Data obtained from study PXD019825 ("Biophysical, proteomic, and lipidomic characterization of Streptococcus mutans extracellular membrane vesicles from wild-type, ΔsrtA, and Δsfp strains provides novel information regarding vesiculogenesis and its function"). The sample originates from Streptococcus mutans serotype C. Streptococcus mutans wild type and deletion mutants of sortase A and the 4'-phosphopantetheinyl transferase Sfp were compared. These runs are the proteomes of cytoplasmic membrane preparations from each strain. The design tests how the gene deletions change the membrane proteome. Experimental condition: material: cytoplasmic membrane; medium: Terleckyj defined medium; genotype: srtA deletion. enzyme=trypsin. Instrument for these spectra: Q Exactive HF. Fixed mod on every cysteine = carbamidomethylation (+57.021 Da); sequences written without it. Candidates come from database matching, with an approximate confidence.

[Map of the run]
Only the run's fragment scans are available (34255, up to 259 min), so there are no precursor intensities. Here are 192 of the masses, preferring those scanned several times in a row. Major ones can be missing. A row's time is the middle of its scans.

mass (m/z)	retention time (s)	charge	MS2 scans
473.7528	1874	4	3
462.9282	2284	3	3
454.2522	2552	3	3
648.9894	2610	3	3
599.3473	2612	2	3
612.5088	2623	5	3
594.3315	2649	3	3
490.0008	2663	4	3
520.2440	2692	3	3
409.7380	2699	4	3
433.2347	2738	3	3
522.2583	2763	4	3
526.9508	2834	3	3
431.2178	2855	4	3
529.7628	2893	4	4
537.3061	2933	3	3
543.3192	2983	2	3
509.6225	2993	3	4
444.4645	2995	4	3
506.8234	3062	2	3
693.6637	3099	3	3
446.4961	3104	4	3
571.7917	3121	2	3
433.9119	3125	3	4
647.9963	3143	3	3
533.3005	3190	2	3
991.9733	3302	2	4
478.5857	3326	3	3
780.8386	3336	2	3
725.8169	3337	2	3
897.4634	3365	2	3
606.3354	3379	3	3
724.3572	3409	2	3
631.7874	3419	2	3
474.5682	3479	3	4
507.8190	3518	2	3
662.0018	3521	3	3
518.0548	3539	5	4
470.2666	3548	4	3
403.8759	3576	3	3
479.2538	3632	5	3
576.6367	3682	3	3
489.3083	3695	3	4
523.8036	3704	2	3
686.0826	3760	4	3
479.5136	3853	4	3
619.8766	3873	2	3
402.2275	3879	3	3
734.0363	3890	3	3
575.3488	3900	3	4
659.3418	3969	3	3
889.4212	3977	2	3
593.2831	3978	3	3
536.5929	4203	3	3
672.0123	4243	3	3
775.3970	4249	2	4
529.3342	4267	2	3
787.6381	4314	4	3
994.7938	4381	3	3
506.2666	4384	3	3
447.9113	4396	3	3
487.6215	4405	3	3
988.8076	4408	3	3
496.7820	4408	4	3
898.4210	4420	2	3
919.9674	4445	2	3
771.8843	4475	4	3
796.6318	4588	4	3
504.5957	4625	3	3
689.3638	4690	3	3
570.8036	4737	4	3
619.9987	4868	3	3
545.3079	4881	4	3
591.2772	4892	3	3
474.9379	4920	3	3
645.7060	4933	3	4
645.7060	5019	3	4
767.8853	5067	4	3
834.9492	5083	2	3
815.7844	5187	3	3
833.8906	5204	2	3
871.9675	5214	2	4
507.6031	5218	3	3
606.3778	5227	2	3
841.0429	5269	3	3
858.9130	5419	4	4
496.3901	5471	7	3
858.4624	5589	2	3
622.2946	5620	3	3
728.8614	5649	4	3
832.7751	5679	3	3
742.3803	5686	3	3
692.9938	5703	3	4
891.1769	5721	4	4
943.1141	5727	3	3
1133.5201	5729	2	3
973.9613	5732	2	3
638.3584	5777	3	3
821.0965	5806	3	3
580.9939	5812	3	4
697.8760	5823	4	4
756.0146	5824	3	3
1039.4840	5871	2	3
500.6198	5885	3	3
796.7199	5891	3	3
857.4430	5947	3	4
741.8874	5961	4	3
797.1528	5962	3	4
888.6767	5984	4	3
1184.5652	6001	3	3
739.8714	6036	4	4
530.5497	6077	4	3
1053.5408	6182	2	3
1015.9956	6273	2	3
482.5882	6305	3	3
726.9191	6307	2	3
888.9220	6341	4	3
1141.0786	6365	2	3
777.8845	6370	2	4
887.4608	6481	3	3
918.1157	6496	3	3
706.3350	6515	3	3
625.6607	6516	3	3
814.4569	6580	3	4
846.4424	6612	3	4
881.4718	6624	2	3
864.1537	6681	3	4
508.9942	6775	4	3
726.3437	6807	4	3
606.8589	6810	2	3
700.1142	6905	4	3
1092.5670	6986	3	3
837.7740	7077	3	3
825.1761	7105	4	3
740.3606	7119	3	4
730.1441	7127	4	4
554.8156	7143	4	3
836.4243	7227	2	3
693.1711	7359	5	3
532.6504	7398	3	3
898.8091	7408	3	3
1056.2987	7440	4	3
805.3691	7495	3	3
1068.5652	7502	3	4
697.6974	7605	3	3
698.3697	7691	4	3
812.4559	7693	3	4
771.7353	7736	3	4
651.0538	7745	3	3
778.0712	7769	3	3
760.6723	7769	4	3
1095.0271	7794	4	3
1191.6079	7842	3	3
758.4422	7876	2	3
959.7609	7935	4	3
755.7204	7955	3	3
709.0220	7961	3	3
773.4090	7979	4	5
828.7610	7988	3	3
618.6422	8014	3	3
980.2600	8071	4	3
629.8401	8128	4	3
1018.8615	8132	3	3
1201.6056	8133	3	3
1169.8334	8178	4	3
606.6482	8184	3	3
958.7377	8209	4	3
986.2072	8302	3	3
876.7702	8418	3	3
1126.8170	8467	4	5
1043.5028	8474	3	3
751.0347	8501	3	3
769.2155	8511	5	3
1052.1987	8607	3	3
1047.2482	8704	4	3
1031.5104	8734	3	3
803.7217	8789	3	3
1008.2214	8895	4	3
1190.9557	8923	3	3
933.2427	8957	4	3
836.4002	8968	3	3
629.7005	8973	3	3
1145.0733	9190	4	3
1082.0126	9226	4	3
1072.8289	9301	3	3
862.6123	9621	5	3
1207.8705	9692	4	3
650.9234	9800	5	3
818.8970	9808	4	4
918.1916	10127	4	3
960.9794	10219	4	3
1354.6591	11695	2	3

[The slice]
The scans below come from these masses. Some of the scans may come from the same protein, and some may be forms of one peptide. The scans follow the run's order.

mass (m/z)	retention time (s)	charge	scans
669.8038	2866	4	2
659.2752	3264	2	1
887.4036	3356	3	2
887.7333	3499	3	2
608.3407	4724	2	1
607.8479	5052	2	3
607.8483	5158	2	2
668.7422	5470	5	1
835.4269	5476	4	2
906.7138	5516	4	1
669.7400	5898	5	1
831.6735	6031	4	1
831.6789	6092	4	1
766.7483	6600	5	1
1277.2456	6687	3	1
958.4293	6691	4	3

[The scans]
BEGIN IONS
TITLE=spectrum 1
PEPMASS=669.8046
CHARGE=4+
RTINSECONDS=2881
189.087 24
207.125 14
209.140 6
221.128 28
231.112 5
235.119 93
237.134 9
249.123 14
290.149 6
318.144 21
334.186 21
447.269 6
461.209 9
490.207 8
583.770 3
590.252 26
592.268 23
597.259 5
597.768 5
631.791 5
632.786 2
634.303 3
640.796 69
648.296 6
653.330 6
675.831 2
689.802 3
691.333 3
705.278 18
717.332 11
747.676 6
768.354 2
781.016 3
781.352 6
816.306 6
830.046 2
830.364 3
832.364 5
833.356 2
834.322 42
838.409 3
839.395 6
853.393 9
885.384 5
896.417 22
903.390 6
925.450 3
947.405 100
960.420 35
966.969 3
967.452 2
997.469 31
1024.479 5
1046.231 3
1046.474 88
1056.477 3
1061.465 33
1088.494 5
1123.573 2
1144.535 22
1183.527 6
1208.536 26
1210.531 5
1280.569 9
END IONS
Possible sequences: {"STFTGADNIAM[Oxidation]RDPHVIEDENGDR": "almost certain, 99%"}
Interpreted peaks: b2 (189.087); int(PH-CO) (207.125); int(HV-CO) (209.140); int(TF-CO) (221.128); y4 2+ (231.112); int(PH) (235.119); int(HV) (237.134); int(TF) (249.123); y2 (290.149); b3-H2O (318.144); int(PHV) (334.186); int(PHVI) (447.269); y4 (461.209); int(AM[Oxidation]RD) (490.207); y5 (590.252); y10 2+ (592.268); y11-H2O 2+ (631.791); b12-NH3 2+ (632.786); y11 2+ (640.796); b13-H2O 2+ (689.802); y6 (705.278); y21 3+ (781.016); y21 3+ isotope (781.352); y7-H2O (816.306); y22 3+ (830.046); y7 (834.322); y15-CH4SO 2+ (853.393); y15 2+ (885.384); y8 (947.405); y18-CH4SO 2+ (1024.479); y9 (1046.474); y18 2+ (1056.477); y10 (1183.527); y11 (1280.569)

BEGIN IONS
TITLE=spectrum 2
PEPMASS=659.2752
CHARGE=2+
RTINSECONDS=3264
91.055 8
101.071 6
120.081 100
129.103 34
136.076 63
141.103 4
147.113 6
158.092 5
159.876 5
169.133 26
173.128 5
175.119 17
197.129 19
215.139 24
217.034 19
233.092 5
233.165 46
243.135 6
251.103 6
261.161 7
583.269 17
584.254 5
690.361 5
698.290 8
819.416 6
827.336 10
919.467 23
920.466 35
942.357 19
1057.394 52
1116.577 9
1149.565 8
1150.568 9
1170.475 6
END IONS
Possible sequences: {"FLDDQ[Deamidated]DMYNR": "highly likely, 90%", "FLDDQDMYN[Deamidated]R": "less likely, 5%"}
Positional isomers that this scan does not fully resolve.
Interpreted peaks, taking the likeliest candidate: Imm-F (120.081); Imm-Y (136.076); y1-NH3 (158.092); y1 (175.119); a2 (233.165); b2 (261.161); y4 (583.269); y5 (698.290); y6 (827.336); y7 (942.357); y8 (1057.394); y9 (1170.475)

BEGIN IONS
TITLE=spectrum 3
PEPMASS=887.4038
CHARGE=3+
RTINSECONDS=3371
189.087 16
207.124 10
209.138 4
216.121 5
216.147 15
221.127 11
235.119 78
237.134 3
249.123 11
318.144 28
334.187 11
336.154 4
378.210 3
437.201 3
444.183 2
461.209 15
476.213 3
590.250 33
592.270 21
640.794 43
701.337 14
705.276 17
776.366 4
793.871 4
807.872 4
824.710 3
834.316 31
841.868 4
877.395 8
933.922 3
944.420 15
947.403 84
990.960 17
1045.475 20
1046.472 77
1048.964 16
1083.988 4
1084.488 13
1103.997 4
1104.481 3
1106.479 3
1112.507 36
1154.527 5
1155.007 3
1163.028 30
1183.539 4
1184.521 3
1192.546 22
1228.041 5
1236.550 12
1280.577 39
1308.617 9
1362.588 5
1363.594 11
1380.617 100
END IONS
Relative to scan 1, this peptide measures about 16.00 Da lighter. Shared peaks include scan 1's y6, y7, y8, y9, y10, y10 2+, y11 and y11 2+. Shifted by that mass, divided by the ion's charge: scan 1's y15 2+ to 877.395, y22 3+ to 824.710.
Possible sequences: {"STFTGADNIAMRDPHVIEDENGDR": "almost certain, 99%"}
Interpreted peaks: b2 (189.087); int(PH-CO) (207.124); int(HV-CO) (209.138); int(TF-CO) (221.127); int(PH) (235.119); int(HV) (237.134); int(TF) (249.123); b3-H2O (318.144); int(PHV) (334.187); b3 (336.154); b4 (437.201); y4-NH3 (444.183); y4 (461.209); b5-H2O (476.213); y5 (590.250); y10 2+ (592.270); y11 2+ (640.794); y6 (705.276); y13 2+ (776.366); b15 2+ (807.872); y22 3+ (824.710); y7 (834.316); y14 2+ (841.868); y15 2+ (877.395); y8 (947.403); y17 2+ (990.960); y9 (1046.472); y19 2+ (1083.988); y20-NH3 2+ (1103.997); y20 2+ (1112.507); y21-NH3 2+ (1154.527); y21 2+ (1163.028); y10 (1183.539); y22-NH3 2+ (1228.041); y22 2+ (1236.550); y11 (1280.577); b13-H2O (1362.588); b13-NH3 (1363.594); b13 (1380.617)

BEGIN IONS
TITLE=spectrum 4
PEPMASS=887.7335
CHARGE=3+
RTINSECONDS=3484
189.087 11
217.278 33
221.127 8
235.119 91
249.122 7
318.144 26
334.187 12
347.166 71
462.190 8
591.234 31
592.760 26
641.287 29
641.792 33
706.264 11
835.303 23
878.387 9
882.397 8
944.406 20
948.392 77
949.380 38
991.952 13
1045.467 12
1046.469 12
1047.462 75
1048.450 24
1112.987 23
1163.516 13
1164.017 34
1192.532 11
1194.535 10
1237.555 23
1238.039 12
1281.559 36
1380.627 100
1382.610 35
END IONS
Against scan 3, the neutral mass is about 0.99 Da heavier. The peaks in common include that scan's b2 and b13. Moved by the same mass: scan 3's y4 to 462.190, y5 to 591.234, y6 to 706.264, y7 to 835.303, y8 to 948.392.
Possible sequences: {"STFTGADNIAMRDPHVIEDEN[Deamidated]GDR": "almost certain, 98%"}
Interpreted peaks: b2 (189.087); int(TF-CO) (221.127); int(PH) (235.119); int(TF) (249.122); b3-H2O (318.144); int(PHV) (334.187); y3 (347.166); y4 (462.190); y5 (591.234); y10 2+ (592.760); y11 2+ (641.287); y11 2+ isotope (641.792); y6 (706.264); y7 (835.303); y8 (948.392); y9 (1047.462); y20 2+ (1112.987); y21 2+ (1163.516); y21 2+ isotope (1164.017); y11 (1281.559); b13 (1380.627)

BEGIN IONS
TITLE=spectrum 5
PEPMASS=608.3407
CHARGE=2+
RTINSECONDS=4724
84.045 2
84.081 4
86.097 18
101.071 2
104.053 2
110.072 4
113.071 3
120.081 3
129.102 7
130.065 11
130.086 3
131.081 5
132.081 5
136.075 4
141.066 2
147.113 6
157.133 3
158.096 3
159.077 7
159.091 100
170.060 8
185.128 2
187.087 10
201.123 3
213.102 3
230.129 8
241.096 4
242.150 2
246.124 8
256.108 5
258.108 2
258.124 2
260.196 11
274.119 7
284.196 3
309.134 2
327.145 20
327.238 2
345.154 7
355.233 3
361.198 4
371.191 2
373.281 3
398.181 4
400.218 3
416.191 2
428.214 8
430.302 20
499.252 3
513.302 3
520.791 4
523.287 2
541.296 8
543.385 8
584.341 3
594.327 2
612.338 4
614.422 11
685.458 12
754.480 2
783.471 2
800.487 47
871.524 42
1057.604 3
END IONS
Possible sequences: {"ASWAN[Deamidated]AAIGILK": "almost certain, 99%"}
Interpreted peaks: Imm-K-NH3 (84.081); Imm-L/I (86.097); y1-H2O (129.102); y1-NH3 (130.086); a2 (131.081); b2-H2O (141.066); y1 (147.113); int(AI-CO) (157.133); b2 (159.077); Imm-W (159.091); int(AI) (185.128); int(WA-CO) (230.129); int(AIG) (242.150); int(SW-CO) (246.124); int(SW-H2O) (256.108); int(AN[Deamidated]A) (258.108); int(WA) (258.124); y2 (260.196); int(SW) (274.119); int(IGI) (284.196); b3-H2O (327.145); b3 (345.154); int(AIGI) (355.233); int(N[Deamidated]AAI) (371.191); y3 (373.281); b4-H2O (398.181); b4 (416.191); y4 (430.302); y10-NH3 2+ (520.791); y5 (543.385); y6 (614.422); y7 (685.458); y8 (800.487); y9 (871.524); y10 (1057.604)

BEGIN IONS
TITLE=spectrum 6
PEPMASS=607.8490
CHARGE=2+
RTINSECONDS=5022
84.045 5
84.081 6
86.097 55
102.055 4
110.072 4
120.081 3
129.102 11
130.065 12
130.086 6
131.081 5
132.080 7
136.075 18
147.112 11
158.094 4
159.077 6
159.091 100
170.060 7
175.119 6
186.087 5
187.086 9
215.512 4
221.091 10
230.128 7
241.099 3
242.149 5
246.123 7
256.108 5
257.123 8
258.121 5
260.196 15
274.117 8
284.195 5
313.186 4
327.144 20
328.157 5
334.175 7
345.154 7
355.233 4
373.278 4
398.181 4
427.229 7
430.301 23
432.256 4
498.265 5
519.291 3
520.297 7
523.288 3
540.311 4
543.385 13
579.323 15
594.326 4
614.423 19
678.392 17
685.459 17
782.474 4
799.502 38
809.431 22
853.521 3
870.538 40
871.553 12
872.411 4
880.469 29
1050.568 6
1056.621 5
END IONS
Against scan 5, the neutral mass is about 0.98 Da lighter. Shared peaks include that scan's b3, y1, y2, y3, y4, y5, y6 and y7. Moved by the same mass: that scan's y8 to 799.502, y9 to 870.538, y10 to 1056.621.
Possible sequences: {"ASWANAAIGILK": "almost certain, 99%"}
Interpreted peaks: Imm-K-NH3 (84.081); Imm-L/I (86.097); y1-H2O (129.102); y1-NH3 (130.086); a2 (131.081); y1 (147.112); b2 (159.077); Imm-W (159.091); int(AN) (186.087); int(WA-CO) (230.128); int(AIG) (242.149); int(SW-CO) (246.123); int(SW-H2O) (256.108); int(ANA) (257.123); int(WA) (258.121); y2 (260.196); int(SW) (274.117); int(IGI) (284.195); int(AAIG) (313.186); b3-H2O (327.144); b3 (345.154); int(AIGI) (355.233); y3 (373.278); b4-H2O (398.181); y4 (430.301); y10-NH3 2+ (520.297); y5 (543.385); y6 (614.423); y7 (685.459); y8-NH3 (782.474); y8 (799.502); y9 (870.538); b11-H2O (1050.568); y10 (1056.621)

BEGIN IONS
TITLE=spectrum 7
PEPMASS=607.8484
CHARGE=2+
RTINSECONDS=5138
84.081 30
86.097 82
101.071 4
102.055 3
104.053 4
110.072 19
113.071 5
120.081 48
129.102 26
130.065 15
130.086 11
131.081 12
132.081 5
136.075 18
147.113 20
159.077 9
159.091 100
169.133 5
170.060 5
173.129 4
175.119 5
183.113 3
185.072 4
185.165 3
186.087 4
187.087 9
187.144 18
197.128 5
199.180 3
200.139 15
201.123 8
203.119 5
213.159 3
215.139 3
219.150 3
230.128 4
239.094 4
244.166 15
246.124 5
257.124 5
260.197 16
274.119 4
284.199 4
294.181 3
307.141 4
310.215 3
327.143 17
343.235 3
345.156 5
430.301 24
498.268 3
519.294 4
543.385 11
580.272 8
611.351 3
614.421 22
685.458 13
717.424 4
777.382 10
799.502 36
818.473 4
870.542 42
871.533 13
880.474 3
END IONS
Same precursor as scan 6, but 2 min later. Recurring here: that scan's y1, y2, y4, y5, y6, y7, y8 and y9.
Possible sequences: {"ASWANAAIGILK": "almost certain, 99%"}
Interpreted peaks: Imm-K-NH3 (84.081); Imm-L/I (86.097); y1-H2O (129.102); y1-NH3 (130.086); a2 (131.081); y1 (147.113); b2 (159.077); Imm-W (159.091); int(AN) (186.087); int(SW-CO) (246.124); int(ANA) (257.124); y2 (260.197); int(SW) (274.119); int(IGI) (284.199); b3-H2O (327.143); y7 2+ (343.235); b3 (345.156); y4 (430.301); y5 (543.385); y6 (614.421); y7 (685.458); y8 (799.502); y9 (870.542)

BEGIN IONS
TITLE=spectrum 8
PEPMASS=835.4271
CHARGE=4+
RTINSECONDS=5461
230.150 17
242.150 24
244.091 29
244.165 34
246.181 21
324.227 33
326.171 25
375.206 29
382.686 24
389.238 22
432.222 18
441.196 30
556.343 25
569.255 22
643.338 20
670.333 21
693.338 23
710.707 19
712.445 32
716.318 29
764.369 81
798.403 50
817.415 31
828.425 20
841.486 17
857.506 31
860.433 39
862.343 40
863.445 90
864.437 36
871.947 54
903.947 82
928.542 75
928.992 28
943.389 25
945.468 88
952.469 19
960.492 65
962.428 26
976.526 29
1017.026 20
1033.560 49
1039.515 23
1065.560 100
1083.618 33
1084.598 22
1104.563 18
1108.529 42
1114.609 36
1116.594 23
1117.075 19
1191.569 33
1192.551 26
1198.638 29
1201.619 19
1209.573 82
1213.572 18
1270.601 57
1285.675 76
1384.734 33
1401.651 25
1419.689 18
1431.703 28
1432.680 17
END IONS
Possible sequences: {"KTPEVDQFYTPLLSSTM[Oxidation]VSDELERPNVVK": "almost certain, 99%"}
Interpreted peaks: b2 (230.150); int(DQ) (244.091); y2 (246.181); int(PLL) (324.227); int(PEV) (326.171); int(PEVD) (441.196); y5 (556.343); int(PEVDQ) (569.255); y11 2+ (643.338); b6 (670.333); y19 3+ (710.707); y6 (712.445); b7 (798.403); y7 (841.486); y15 2+ (860.433); y16-CH4SO 2+ (871.947); y16 2+ (903.947); b8 (945.468); y17 2+ (960.492); y18 2+ (1017.026); y19-CH4SO 2+ (1033.560); y19 2+ (1065.560); y9 (1083.618); b9 (1108.529); b10-H2O (1191.569); b10-NH3 (1192.551); y10 (1198.638); b10 (1209.573); y11 (1285.675); y12 (1384.734); b25-H2O 2+ (1431.703)
Probably mixed in: NHELAQAVIQMGSSSDYTVVMPK, charge 3, m/z 835.74; its peaks: y2 (244.165); y3 (375.206); b7 (764.369); b9 (976.526); y9 (1039.515); y11 (1213.572); y12 (1270.601)

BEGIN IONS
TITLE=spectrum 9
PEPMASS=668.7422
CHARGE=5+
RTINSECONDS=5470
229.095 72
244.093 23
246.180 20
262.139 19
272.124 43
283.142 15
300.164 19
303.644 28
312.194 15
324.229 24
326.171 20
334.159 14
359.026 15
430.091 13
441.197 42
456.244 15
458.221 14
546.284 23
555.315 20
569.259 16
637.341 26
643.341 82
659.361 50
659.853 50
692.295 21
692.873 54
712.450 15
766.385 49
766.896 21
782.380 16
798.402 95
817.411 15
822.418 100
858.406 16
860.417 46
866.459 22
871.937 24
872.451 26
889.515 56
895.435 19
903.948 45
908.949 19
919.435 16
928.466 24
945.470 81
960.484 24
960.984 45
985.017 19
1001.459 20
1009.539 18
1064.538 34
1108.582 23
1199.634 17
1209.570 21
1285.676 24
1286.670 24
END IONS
Possible sequences: {"KTPEVDQFYTPLLSSTM[Oxidation]VSDELERPNVVK isolated at M+1": "almost certain, 99%"}
Interpreted peaks: y2 (246.180); int(TPL) (312.194); int(PLL) (324.229); int(PEV) (326.171); int(PEVD) (441.197); b4 (456.244); b5 (555.315); int(PEVDQ) (569.259); y11 2+ (643.341); y12 2+ (692.873); y6 (712.450); y13 2+ (766.385); b13 2+ (766.896); b7 (798.402); y15 2+ (860.417); y16-NH3 2+ (895.435); y16 2+ (903.948); b24 3+ (928.466); b8 (945.470); y17 2+ (960.484); y17 2+ isotope (960.984); b10 (1209.570); y11 (1285.676); y11 isotope (1286.670)

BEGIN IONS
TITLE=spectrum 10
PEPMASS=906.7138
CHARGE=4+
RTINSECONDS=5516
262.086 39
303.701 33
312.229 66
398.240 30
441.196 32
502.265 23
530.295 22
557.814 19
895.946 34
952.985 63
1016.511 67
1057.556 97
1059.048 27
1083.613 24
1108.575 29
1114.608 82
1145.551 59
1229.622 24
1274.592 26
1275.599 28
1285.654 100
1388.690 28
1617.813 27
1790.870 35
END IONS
Possible sequences: {"GDKKTPEVDQFYTPLLSSTMVSDELERPNVVK isolated at M+1": "about even, 60%", "none of these": "about even, 40%"}
Interpreted peaks: int(PEVD) (441.196); b5 (530.295); y16 2+ (895.946); y19 2+ (1057.556); y9 (1083.613); y11 (1285.654); y16 (1790.870)

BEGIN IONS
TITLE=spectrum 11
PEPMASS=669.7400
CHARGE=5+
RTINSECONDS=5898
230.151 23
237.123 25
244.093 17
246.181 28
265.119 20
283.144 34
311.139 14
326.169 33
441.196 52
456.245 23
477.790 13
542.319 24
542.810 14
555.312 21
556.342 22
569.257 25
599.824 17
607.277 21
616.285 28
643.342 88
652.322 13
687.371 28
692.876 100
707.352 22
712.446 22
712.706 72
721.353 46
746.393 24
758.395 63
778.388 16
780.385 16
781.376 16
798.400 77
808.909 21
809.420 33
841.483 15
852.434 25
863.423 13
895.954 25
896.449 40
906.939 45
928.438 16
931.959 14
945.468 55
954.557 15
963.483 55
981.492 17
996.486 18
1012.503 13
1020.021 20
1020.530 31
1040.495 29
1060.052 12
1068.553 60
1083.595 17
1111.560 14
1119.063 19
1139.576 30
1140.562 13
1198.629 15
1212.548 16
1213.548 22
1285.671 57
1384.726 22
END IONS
Possible sequences: unknown

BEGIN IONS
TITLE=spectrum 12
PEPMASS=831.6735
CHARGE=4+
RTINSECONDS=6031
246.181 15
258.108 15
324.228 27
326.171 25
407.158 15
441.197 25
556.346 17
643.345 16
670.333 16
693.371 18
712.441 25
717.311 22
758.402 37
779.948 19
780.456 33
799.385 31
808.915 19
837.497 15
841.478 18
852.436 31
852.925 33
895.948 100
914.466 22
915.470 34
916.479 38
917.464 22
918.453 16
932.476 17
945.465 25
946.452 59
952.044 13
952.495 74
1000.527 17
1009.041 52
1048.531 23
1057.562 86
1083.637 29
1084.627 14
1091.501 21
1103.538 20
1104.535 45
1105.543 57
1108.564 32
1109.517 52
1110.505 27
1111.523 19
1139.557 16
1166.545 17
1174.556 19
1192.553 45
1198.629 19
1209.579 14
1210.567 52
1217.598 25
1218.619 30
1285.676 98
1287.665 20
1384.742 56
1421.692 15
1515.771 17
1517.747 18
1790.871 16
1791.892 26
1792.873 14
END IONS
Relative to scan 8, this peptide measures about 15.01 Da lighter. Shared peaks include scan 8's y5, y6, y7, y9, y10, y11, y11 2+ and y12.
Possible sequences: {"KTPEVDQ[Deamidated]FYTPLLSSTMVSDELERPNVVK": "almost certain, 98%"}
Interpreted peaks: y2 (246.181); int(PLL) (324.228); int(PEV) (326.171); int(SSTM) (407.158); int(PEVD) (441.197); y5 (556.346); y11 2+ (643.345); b6 (670.333); y6 (712.441); int(PEVDQ[Deamidated]F) (717.311); y13 2+ (758.402); b7 (799.385); y14 2+ (808.915); y7 (841.478); y15 2+ (852.436); y16 2+ (895.948); a8 (918.453); b8 (946.452); y17 2+ (952.495); y18-NH3 2+ (1000.527); y18 2+ (1009.041); y19 2+ (1057.562); y9 (1083.637); b9-H2O (1091.501); precursor 3+ (1108.564); b9 (1109.517); b10-H2O (1192.553); y10 (1198.629); b10 (1210.567); y11 (1285.676); y12 (1384.742); y13 (1515.771); y16 (1790.871); b16-NH3 (1791.892)

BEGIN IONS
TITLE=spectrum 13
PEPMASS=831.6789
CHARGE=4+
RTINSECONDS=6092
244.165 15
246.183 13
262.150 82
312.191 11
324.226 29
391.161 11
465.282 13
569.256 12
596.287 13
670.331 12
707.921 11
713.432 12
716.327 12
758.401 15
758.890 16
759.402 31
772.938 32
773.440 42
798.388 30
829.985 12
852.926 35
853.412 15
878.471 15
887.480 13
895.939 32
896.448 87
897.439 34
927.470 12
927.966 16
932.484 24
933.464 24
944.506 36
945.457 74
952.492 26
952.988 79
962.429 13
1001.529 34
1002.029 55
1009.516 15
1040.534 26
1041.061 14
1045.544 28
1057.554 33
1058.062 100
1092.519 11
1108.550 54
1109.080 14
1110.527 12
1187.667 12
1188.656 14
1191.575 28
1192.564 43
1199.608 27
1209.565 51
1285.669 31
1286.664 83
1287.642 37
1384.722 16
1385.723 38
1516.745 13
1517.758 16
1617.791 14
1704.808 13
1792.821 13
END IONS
Relative to scan 8, this peptide measures about 14.99 Da lighter. Recurring here: that scan's b6, b7, b8, b9, b10 and y2. Shifted by that mass, divided by the ion's charge: scan 8's y15 2+ to 852.926, y16 2+ to 896.448, y17 2+ to 952.988, y18 2+ to 1009.516, y19 2+ to 1058.062.
Possible sequences: {"KTPEVDQFYTPLLSSTMVSDELERPN[Deamidated]VVK": "highly likely, 90%"}
Interpreted peaks: y2 (246.183); int(TPL) (312.191); int(PLL) (324.226); int(DQF) (391.161); int(PEVDQ) (569.256); b10-H2O 2+ (596.287); b6 (670.331); y6 (713.432); int(PEVDQF) (716.327); b13-NH3 2+ (758.401); y13 2+ (758.890); b7 (798.388); y15 2+ (852.926); b16-NH3 2+ (895.939); y16 2+ (896.448); b8-H2O (927.470); b8 (945.457); y17 2+ (952.988); y18 2+ (1009.516); y19 2+ (1058.062); b9 (1108.550); b10-H2O (1191.575); b10-NH3 (1192.564); y10 (1199.608); b10 (1209.565); y11 (1286.664); y12 (1385.723); y13 (1516.745); y13 isotope (1517.758); y14 (1617.791)

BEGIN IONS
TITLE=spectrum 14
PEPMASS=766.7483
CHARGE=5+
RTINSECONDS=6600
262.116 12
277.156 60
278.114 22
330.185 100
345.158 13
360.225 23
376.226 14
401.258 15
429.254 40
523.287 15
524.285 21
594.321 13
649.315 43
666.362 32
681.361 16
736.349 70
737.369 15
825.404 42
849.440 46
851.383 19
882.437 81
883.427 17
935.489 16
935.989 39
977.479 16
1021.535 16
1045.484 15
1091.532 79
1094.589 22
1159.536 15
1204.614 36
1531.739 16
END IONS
Possible sequences: {"YLVFEASTGTENYQGEDQIYNFTNYGGSSAYNVK": "highly likely, 90%"}
Interpreted peaks: b2 (277.156); int(YGG) (278.114); y3 (360.225); b3 (376.226); b4 (523.287); y5 (594.321); y6 (681.361); y8 (825.404); y9 (882.437); y10 (1045.484); y11 (1159.536)

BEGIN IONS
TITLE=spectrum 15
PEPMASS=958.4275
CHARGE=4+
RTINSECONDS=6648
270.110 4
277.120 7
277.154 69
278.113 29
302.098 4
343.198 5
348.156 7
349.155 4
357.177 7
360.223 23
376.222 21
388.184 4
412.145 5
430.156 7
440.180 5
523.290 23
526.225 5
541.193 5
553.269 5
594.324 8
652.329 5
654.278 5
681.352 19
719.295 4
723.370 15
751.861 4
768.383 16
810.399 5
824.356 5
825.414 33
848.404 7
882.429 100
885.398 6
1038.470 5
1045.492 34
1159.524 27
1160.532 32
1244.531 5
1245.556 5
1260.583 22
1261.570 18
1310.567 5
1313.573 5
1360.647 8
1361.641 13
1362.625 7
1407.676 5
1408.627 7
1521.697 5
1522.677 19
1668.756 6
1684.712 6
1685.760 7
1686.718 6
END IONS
Relative to scan 14, this peptide measures about 0.98 Da heavier. Recurring here: scan 14's b3, b4, y3, y5, y6, y8, y9 and y10. Shifted by that mass: that scan's y11 to 1160.532.
Possible sequences: {"YLVFEASTGTENYQGEDQIYNFTN[Deamidated]YGGSSAYNVK": "about even, 55%", "YLVFEASTGTENYQGEDQIYN[Deamidated]FTNYGGSSAYNVK": "less likely, 15%", "YLVFEASTGTEN[Deamidated]YQGEDQIYNFTNYGGSSAYNVK": "less likely, 15%", "none of these": "less likely, 15%"}
Positional isomers that this scan does not fully resolve.
Interpreted peaks, taking the likeliest candidate: int(FE) (277.120); b2 (277.154); int(NY) (278.113); int(GED) (302.098); y3-NH3 (343.198); int(FEA) (348.156); int(DQI) (357.177); y3 (360.223); b3 (376.222); int(QGED) (430.156); b4 (523.290); int(YNFT) (526.225); y5 (594.324); b5 (652.329); y6 (681.352); b6 (723.370); y7 (768.383); b7 (810.399); y8 (825.414); y9 (882.429); y10 (1045.492); y11 (1160.532); y12-NH3 (1244.531); y12 (1261.570); y13 (1408.627); y14 (1522.677); y15 (1685.760)

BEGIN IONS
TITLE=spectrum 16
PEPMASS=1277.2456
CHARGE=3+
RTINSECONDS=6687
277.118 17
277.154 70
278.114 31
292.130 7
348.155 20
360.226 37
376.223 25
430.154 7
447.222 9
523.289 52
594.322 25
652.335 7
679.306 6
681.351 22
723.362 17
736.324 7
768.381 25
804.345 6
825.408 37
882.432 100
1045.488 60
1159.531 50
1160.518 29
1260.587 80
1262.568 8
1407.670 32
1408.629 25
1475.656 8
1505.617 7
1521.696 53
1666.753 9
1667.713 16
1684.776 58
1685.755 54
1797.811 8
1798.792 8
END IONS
The same neutral mass as scan 14, in a different charge state. The peaks in common include that scan's b4, y3, y5, y6, y8, y9, y10 and y11.
Possible sequences: {"YLVFEASTGTENYQGEDQIYNFTNYGGSSAYNVK": "almost certain, 99%"}
Interpreted peaks: int(FE) (277.118); b2 (277.154); int(NY) (278.114); int(YQ) (292.130); int(FEA) (348.155); y3 (360.226); b3 (376.223); int(QGED) (430.154); int(VFEA) (447.222); b4 (523.289); y5 (594.322); b5 (652.335); y6 (681.351); b6 (723.362); y7 (768.381); y8 (825.408); y9 (882.432); y10 (1045.488); y11 (1159.531); y12 (1260.587); y13 (1407.670); b13 (1475.656); y14 (1521.696); y15-H2O (1666.753); y15-NH3 (1667.713); y15 (1684.776); y16 (1797.811)

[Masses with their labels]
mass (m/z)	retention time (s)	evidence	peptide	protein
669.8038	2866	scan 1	STFTGADNIAM[Oxidation]RDPHVIEDENGDR	ftf
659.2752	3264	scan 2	FLDDQ[Deamidated]DMYNR (site uncertain)	ftf
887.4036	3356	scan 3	STFTGADNIAMRDPHVIEDENGDR	ftf
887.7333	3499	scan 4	STFTGADNIAMRDPHVIEDEN[Deamidated]GDR	ftf
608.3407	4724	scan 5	ASWAN[Deamidated]AAIGILK	ftf
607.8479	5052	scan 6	ASWANAAIGILK	ftf
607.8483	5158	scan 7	ASWANAAIGILK	ftf
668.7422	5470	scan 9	KTPEVDQFYTPLLSSTM[Oxidation]VSDELERPNVVK isolated at M+1	ftf
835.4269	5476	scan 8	KTPEVDQFYTPLLSSTM[Oxidation]VSDELERPNVVK	ftf
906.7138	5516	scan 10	GDKKTPEVDQFYTPLLSSTMVSDELERPNVVK isolated at M+1 (uncertain)	ftf, if the peptide is right
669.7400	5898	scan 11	unassigned	-
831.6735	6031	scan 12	KTPEVDQ[Deamidated]FYTPLLSSTMVSDELERPNVVK	ftf
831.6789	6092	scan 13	KTPEVDQFYTPLLSSTMVSDELERPN[Deamidated]VVK	ftf
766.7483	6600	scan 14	YLVFEASTGTENYQGEDQIYNFTNYGGSSAYNVK	ftf
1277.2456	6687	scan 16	YLVFEASTGTENYQGEDQIYNFTNYGGSSAYNVK	ftf
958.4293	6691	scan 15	YLVFEASTGTENYQGEDQIYNFTN[Deamidated]YGGSSAYNVK (site uncertain)	ftf

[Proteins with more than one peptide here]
- Scans 1, 2, 3, 4, 5, 6, 7, 8, 9, 12, 13, 14, 15 and 16: 5 peptides of Levansucrase (ftf, P11701). These scans cover residues 388-445, 450-471 and 477-505 of its 795 residues. Scan 10 may belong here too.